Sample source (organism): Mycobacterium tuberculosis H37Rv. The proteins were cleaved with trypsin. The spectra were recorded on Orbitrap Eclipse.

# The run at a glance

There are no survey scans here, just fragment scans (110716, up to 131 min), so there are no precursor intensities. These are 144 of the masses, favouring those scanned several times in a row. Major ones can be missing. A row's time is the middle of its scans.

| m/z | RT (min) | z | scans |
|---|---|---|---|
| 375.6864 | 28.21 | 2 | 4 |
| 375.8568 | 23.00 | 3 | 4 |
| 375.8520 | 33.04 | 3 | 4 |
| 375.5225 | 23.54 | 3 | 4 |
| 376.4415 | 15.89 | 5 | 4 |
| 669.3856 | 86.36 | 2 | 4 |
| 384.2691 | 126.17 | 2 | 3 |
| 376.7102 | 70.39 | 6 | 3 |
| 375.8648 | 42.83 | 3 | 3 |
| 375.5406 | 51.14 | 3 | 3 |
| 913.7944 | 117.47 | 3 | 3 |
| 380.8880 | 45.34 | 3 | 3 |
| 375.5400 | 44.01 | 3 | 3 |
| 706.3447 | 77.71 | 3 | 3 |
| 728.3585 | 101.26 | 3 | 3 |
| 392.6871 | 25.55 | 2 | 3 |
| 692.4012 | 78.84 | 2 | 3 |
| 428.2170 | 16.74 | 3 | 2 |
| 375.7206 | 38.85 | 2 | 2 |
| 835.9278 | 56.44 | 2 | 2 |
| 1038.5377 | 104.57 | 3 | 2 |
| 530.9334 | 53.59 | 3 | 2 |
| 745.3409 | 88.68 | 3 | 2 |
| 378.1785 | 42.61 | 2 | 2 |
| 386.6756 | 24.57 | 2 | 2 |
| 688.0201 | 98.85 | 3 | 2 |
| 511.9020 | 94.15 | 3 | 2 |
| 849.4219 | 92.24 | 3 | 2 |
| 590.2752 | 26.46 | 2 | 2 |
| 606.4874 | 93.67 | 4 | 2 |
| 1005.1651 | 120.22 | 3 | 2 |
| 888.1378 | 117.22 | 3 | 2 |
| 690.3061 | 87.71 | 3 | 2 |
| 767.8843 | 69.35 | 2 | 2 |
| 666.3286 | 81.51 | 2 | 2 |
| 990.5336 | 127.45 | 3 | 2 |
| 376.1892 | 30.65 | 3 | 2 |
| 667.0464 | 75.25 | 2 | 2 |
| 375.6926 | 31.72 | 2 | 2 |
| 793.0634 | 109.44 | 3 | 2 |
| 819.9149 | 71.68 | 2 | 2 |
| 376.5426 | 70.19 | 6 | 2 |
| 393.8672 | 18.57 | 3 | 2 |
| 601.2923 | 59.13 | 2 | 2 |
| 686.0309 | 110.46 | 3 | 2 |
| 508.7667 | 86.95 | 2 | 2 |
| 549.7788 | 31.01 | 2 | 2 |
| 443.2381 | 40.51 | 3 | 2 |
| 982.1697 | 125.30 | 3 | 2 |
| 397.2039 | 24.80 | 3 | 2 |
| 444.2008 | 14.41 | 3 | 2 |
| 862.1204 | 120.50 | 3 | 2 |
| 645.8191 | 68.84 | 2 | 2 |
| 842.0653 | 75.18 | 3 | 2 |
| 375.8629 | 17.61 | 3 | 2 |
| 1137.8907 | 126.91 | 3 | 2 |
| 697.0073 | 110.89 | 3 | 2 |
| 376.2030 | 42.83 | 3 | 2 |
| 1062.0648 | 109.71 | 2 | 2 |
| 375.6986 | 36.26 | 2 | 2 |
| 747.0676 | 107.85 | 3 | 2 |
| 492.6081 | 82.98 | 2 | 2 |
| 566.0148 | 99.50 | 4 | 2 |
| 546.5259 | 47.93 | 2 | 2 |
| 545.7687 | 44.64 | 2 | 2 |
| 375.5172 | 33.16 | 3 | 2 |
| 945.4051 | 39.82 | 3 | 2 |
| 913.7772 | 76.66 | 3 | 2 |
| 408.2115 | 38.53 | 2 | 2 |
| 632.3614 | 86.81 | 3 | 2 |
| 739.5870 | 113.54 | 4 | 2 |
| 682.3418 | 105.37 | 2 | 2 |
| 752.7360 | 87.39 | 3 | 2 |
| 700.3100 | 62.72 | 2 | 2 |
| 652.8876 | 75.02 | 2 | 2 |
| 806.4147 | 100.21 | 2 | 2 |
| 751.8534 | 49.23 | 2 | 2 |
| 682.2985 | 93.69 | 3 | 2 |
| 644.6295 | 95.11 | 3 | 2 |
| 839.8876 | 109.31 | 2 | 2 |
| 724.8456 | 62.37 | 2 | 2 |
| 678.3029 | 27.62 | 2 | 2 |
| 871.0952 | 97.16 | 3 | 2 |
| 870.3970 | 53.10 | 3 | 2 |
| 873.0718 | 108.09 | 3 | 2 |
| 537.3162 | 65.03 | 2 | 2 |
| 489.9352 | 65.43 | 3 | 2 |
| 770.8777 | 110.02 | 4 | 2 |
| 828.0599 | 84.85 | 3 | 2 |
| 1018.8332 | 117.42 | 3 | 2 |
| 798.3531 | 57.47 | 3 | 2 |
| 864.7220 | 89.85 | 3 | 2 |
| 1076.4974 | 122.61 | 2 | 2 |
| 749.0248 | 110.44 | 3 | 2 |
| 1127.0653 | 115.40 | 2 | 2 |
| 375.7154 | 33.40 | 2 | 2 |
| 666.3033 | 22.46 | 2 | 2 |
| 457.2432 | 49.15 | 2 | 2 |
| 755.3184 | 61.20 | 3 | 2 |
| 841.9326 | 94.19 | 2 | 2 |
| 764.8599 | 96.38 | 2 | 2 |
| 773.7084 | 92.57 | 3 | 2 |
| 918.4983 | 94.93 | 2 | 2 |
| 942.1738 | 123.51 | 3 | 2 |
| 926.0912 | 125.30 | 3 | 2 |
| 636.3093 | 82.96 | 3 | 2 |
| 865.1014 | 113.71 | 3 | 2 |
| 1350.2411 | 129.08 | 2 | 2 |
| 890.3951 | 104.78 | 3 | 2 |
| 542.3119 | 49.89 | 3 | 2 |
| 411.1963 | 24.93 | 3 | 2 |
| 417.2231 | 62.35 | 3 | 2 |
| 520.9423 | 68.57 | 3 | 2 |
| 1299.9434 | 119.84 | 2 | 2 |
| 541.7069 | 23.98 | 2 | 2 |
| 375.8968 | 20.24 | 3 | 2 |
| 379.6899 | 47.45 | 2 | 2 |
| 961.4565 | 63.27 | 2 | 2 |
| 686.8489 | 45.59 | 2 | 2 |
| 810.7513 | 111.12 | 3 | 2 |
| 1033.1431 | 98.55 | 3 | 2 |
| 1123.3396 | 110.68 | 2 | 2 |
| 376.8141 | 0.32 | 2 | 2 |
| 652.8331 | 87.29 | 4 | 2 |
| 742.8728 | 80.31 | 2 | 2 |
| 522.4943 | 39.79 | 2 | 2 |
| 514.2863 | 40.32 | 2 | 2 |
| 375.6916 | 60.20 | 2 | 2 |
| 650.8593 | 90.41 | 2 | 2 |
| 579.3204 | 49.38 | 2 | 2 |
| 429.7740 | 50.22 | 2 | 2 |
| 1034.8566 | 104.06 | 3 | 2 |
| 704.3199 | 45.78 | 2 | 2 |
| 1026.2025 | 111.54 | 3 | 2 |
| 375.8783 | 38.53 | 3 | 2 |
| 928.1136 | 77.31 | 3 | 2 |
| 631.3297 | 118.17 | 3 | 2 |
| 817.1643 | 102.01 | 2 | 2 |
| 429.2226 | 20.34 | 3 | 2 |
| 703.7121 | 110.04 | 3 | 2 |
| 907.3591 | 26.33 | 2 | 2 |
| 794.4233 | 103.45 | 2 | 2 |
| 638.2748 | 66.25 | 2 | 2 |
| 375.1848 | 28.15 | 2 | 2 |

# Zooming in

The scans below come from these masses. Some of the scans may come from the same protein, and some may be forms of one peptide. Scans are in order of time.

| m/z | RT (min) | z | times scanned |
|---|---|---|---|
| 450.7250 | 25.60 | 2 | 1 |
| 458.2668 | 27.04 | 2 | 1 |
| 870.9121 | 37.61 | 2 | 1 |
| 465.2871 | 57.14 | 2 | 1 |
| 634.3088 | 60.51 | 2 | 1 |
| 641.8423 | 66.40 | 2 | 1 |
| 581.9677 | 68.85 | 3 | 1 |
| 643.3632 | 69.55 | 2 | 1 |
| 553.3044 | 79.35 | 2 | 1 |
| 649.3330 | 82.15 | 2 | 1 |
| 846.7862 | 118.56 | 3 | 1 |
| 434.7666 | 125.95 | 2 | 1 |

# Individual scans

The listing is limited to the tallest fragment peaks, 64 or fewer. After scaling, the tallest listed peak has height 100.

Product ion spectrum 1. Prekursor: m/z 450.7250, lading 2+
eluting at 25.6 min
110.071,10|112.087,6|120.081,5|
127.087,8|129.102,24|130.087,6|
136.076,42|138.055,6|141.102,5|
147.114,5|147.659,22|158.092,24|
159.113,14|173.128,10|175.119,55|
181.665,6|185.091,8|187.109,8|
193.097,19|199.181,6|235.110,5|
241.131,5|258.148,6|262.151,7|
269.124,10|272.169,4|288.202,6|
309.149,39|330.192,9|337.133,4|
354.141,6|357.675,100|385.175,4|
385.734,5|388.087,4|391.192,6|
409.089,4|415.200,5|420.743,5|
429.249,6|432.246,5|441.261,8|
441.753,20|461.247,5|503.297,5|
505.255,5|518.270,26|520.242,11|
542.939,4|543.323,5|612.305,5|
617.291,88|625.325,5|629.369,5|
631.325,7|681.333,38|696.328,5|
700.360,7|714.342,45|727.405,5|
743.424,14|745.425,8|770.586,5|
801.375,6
Ion assignments: y1 +R 175.119, y2 +S 262.151, y3 +E 391.192, y4 +E 520.242, y5 +P 617.291, y5++ 309.149, y6 +P 714.342, y6++ 357.675, y7 +S 801.375, b2 +VS 187.109, y1-NH3 158.092, y6-H2O 696.328, a2 159.113, internal-SP 185.091, immonium R-NH3 112.087
Top candidate: VSPPEESR
How sure: 99%
From: ESX-1 secretion system protein EccE1 (eccE1, P9WJE9)

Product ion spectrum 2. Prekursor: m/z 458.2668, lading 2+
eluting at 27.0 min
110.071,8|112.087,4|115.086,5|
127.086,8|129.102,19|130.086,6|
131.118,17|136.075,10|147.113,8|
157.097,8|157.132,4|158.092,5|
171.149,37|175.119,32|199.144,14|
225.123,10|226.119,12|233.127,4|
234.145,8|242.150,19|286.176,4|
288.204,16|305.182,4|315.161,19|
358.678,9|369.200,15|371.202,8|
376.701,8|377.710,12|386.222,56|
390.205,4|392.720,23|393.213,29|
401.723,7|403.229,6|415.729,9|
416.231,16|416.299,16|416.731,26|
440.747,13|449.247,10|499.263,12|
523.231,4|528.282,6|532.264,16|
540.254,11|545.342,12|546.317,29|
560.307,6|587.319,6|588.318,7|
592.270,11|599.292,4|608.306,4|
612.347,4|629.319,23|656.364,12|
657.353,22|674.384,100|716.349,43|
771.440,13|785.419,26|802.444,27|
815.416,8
Ion assignments: y1 +K 147.113, y3 +LR 416.299, y4 +E 545.342, y5 +E 674.384, y6 +Q 802.444, y6++ 401.723, b2 +LQ 242.150, y1-H2O 129.102, y1-NH3 130.086, y5-H2O 656.364, y5-NH3 657.353, y6-NH3 785.419, y6-H2O++ 392.720, y6-NH3++ 393.213, b2-NH3 225.123, b6-NH3++ 376.701, internal-EELR 528.282, immonium R-NH3 112.087
Top candidate: LQEELRK
How sure: 99%
Probably co-isolated: VVSPYGHR, charge 2, m/z 457.75; its peaks: y1 175.119, b2 199.144, b3 286.176, y3 369.200, y4 532.264, y5 629.319, y6 716.349, y7 815.416

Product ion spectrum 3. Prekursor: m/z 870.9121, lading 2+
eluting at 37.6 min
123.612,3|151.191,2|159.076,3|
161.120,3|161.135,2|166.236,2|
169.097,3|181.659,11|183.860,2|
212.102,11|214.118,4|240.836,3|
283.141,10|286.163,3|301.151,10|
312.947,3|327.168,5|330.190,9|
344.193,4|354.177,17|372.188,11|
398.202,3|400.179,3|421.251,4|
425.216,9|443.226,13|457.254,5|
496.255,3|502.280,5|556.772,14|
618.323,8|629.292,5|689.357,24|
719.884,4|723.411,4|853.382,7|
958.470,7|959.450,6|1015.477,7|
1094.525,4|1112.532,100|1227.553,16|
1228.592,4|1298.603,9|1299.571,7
Ion assignments: y6 618.323, y7 +A 689.357, y10 +PGD 958.470, y11 +G 1015.477, y12 +P 1112.532, y12++ 556.772, y13 +D 1227.553, y14 +A 1298.603, b2 +AS 159.076, b4 +AA 301.151, b5 +A 372.188, b6 +A 443.226, b8 +AD 629.292, y12-H2O 1094.525, b3-H2O 212.102, b4-H2O 283.141, b5-H2O 354.177, b6-H2O 425.216, b7-H2O 496.255, a5 344.193, internal-AP 169.097, internal-AAA 214.118
Top candidate: ASAAAAADPGPGDAPTSASR
How sure: 99%
From: Bifunctional NAD(P)H-hydrate repair enzyme Nnr (nnr, P9WF11)

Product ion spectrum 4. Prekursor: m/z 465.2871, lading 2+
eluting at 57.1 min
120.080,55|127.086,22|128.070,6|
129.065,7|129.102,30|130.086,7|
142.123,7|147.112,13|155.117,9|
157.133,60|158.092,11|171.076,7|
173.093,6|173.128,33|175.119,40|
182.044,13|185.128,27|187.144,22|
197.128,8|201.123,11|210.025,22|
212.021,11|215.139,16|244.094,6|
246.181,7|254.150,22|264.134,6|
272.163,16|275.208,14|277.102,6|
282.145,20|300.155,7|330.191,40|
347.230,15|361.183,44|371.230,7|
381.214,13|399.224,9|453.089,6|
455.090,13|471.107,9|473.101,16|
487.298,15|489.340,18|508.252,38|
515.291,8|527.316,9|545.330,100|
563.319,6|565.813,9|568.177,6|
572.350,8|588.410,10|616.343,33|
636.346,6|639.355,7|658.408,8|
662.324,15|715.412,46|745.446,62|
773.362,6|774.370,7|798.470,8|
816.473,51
Ion assignments: y1 +K 147.112, y2 +V 246.181, y3 +T 347.230, y5 +PT 545.330, y6 +L 658.408, y7 +S 745.446, y8 +A 816.473, b2 +LA 185.128, b3 +S 272.163, y1-H2O 129.102, y1-NH3 130.086, y5-H2O 527.316, y8-H2O 798.470, b3-H2O 254.150, a2 157.133, internal-PTT-H2O 282.145, internal-PTT 300.155, internal-SLPT 399.224
Top candidate: LASLPTTVK
How sure: 99%
From: Gamma-glutamyl phosphate reductase (proA, P9WHV1)

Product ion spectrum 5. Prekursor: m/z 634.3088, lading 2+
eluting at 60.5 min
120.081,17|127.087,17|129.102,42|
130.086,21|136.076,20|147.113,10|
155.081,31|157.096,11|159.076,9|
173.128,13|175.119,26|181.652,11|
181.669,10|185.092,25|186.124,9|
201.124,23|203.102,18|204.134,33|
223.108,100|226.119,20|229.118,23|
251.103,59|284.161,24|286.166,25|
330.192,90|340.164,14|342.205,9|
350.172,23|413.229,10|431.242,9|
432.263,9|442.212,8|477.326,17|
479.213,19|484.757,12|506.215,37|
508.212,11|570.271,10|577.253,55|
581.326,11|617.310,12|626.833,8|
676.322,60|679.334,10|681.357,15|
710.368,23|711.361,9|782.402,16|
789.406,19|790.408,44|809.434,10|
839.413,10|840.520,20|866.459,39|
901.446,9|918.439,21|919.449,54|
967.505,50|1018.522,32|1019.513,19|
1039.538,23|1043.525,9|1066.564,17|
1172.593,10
Ion assignments: y1 +R 175.119, y4 +GC(cam)N 506.215, y5 +A 577.253, y6 +V 676.322, y7 +I 789.406, b2 +SY 251.103, b3 +V 350.172, b4 +E 479.213, a2 223.108, internal-VEI 342.205, immonium Y 136.076
Top candidate: SYVEIVAGC(cam)NR
How sure: 99%
From: ESX-3 secretion-associated protein EspG3 (espG3, P9WJC7)

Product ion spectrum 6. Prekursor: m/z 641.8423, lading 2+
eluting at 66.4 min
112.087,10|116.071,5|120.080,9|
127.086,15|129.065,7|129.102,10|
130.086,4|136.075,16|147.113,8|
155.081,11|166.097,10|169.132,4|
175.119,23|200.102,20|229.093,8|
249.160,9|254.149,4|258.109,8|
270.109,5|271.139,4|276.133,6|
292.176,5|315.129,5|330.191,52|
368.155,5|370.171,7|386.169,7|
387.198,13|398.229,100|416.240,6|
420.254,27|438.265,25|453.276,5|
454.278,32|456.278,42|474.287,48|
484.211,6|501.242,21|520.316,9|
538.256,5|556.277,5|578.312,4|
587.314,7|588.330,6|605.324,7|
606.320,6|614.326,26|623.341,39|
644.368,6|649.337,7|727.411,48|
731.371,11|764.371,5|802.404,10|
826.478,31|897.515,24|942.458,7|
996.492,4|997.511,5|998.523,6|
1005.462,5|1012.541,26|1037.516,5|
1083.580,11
Ion assignments: y1 +R 175.119, y3 +PD 387.198, y4 +N 501.242, y5 +L 614.326, y6 +L 727.411, y7 +V 826.478, y8 +A 897.515, y9 +D 1012.541, y10 +A 1083.580, b2 +GA 129.065, b3 +A 200.102, b4 +A 271.139, b5 +D 386.169, b7 +AV 556.277, y3-NH3 370.171, y4-NH3 484.211, b5-H2O 368.155, b7-H2O 538.256, internal-AAD 258.109, immonium R-NH3 112.087
Top candidate: GAAADAVLLNPDR
How sure: 99%
From: Bifunctional NAD(P)H-hydrate repair enzyme Nnr (nnr, P9WF11)

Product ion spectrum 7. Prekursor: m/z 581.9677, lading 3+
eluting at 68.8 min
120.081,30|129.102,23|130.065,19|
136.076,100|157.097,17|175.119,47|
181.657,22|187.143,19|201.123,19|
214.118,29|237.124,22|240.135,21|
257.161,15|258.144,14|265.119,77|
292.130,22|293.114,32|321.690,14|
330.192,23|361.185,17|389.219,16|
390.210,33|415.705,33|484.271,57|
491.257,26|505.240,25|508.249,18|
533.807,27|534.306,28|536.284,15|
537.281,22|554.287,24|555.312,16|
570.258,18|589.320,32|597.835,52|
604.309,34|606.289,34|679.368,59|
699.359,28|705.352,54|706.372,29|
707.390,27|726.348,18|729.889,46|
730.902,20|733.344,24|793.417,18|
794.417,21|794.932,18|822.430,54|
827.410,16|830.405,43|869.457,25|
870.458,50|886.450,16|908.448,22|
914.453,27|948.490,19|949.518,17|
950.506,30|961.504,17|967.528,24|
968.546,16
Ion assignments: y1 +R 175.119, y4 +SAG 390.210, y5 +T 491.257, y6 +D 606.289, y7 +V 705.352, y16+++ 536.284, b5 570.258, b7 +VG 726.348, y5-H2O++ 237.124, b9-H2O 908.448
Top candidate: HTTTEVGLSIVDTSAGR
How sure: 90%
From: ESX-3 secretion-associated protein EspG3 (espG3, P9WJC7)
Probably co-isolated: RLWENAGSPEVDTNR, charge 3, m/z 581.95; its peaks: y4 505.240, y5 604.309, b5 699.359, y6 733.344, b7 827.410, y7 830.405, b8 914.453

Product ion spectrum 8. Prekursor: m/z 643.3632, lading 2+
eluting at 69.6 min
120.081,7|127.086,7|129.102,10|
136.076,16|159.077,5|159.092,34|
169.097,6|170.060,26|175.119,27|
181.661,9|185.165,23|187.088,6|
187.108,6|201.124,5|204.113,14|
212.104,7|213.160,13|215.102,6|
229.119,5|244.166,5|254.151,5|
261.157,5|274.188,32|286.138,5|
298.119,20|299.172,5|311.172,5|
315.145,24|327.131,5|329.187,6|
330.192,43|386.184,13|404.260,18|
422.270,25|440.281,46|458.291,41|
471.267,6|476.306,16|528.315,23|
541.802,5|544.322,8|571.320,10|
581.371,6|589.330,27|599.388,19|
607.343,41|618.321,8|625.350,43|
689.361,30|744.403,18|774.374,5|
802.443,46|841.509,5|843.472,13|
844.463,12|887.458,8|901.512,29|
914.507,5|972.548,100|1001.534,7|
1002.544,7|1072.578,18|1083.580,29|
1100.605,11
Ion assignments: none
Top candidate: not identified

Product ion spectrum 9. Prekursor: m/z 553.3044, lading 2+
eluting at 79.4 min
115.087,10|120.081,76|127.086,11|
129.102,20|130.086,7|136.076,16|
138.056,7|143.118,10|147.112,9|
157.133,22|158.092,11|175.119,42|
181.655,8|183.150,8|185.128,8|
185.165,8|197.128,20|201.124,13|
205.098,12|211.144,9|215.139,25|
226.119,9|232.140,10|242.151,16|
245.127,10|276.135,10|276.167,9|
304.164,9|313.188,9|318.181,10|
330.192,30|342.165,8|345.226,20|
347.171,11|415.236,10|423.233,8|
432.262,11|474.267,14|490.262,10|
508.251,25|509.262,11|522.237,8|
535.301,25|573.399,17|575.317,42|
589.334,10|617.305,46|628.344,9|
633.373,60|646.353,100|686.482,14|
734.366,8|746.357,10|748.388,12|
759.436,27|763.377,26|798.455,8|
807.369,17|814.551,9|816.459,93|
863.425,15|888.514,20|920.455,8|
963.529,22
Ion assignments: y1 +R 175.119, y2 +G 232.140, y3 +I 345.226, y4 +E 474.267, y5 +T 575.317, y6 +A 646.353, y7 +L 759.436, y8 +G 816.459, y9 +F 963.529, b4 347.171, y1-NH3 158.092, y6-H2O 628.344, y8-H2O 798.455, a2 115.087, internal-LA-CO 157.133, internal-LA 185.128, internal-FG 205.098, internal-GLA 242.151, internal-AFG 276.135, internal-FGL 318.181, immonium F 120.081
Top candidate: AAFGLATEIGR
How sure: 99%
From: Bifunctional NAD(P)H-hydrate repair enzyme Nnr (nnr, P9WF11)

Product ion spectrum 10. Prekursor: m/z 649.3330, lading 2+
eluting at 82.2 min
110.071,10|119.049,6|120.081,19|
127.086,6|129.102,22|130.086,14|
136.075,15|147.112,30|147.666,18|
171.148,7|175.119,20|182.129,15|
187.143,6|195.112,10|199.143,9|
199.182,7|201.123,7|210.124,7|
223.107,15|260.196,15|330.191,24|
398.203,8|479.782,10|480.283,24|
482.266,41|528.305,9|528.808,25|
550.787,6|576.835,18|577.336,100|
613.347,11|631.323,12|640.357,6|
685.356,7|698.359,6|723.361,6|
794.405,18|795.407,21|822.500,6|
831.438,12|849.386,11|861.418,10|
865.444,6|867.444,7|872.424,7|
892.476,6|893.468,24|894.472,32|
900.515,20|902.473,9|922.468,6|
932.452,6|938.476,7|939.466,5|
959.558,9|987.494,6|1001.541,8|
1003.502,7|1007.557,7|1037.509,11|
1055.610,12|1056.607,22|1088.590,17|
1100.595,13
Ion assignments: none
Top candidate: none found

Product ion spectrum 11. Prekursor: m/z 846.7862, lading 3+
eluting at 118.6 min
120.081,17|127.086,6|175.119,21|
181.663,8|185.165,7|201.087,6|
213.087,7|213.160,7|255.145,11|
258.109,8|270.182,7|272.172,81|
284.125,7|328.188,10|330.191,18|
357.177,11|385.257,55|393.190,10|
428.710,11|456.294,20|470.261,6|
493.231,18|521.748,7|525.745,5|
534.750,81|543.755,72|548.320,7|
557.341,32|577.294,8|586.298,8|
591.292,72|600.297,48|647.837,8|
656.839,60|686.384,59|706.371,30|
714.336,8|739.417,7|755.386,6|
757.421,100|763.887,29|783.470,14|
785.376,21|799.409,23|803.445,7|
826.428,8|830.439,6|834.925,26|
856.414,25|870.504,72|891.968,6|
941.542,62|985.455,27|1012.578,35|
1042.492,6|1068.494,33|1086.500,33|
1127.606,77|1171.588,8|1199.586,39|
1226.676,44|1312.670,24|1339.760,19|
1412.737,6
Ion assignments: y1 +R 175.119, y2 +P 272.172, y3 +L 385.257, y4 +A 456.294, y5 +T 557.341, y6 +E 686.384, y7 +A 757.421, y8 +I 870.504, y9 +A 941.542, y10 +A 1012.578, y11 +D 1127.606, y12 +V 1226.676, y13 +L 1339.760, b5 600.297, b6 +N 714.336, b7 +A 785.376, b7++ 393.190, b8 +A 856.414, b8++ 428.710, b9 +E 985.455, b9++ 493.231, b10 +T 1086.500, b10++ 543.755, b11 +L 1199.586, b12 +L 1312.670, b12++ 656.839, b13++ +V 706.371, b14++ +D 763.887, b15++ +A 799.409, b16++ +A 834.925, y2-NH3 255.145, y7-H2O 739.417, b10-H2O 1068.494, b10-H2O++ 534.750, b11-H2O++ 591.292, b12-H2O++ 647.837, a11 1171.588, internal-LV-CO 185.165, internal-AE 201.087, internal-LV 213.160, internal-DAA 258.109, internal-LVD 328.188, internal-VDAA 357.177
Top candidate: RPSVC(cam)NAAETLLVDAAIAETALPR
How sure: 99%
From: Gamma-glutamyl phosphate reductase (proA, P9WHV1)

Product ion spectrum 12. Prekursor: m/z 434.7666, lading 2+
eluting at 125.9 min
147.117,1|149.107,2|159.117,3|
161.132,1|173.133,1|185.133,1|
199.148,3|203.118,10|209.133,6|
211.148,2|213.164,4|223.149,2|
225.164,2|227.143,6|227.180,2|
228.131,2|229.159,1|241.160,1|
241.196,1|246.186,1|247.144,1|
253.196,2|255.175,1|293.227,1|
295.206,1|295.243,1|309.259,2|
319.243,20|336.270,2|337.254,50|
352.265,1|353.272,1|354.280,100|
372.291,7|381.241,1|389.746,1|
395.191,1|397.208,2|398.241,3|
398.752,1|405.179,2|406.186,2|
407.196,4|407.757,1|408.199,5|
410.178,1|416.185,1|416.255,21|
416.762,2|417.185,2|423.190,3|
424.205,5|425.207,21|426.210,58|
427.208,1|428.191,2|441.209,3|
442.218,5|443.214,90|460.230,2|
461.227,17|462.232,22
Ion assignments: none
Top candidate: unknown

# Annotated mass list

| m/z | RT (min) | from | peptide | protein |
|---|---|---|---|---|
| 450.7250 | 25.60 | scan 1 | VSPPEESR | eccE1 |
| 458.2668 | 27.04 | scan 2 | LQEELRK | - |
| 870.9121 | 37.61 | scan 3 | ASAAAAADPGPGDAPTSASR | nnr |
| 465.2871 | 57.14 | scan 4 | LASLPTTVK | proA |
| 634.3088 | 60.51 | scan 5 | SYVEIVAGC(cam)NR | espG3 |
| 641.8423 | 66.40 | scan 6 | GAAADAVLLNPDR | nnr |
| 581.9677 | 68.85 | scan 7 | HTTTEVGLSIVDTSAGR | espG3 |
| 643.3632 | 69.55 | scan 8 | unlabelled | - |
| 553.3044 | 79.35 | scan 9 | AAFGLATEIGR | nnr |
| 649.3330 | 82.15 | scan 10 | unlabelled | - |
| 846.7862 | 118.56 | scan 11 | RPSVC(cam)NAAETLLVDAAIAETALPR | proA |
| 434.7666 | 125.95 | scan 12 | unlabelled | - |

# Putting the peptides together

- Scans 3, 6 and 9: 3 peptides of Bifunctional NAD(P)H-hydrate repair enzyme Nnr (nnr, P9WF11). These scans cover residues 30-40, 78-90 and 442-461 of its 473 residues.
- Scans 4 and 11: 2 peptides of Gamma-glutamyl phosphate reductase (proA, P9WHV1). These scans cover residues 29-37 and 262-285 of its 415 residues.
- Scans 5 and 7: 2 peptides of ESX-3 secretion-associated protein EspG3 (espG3, P9WJC7). These scans cover residues 209-219 and 223-239 of its 295 residues.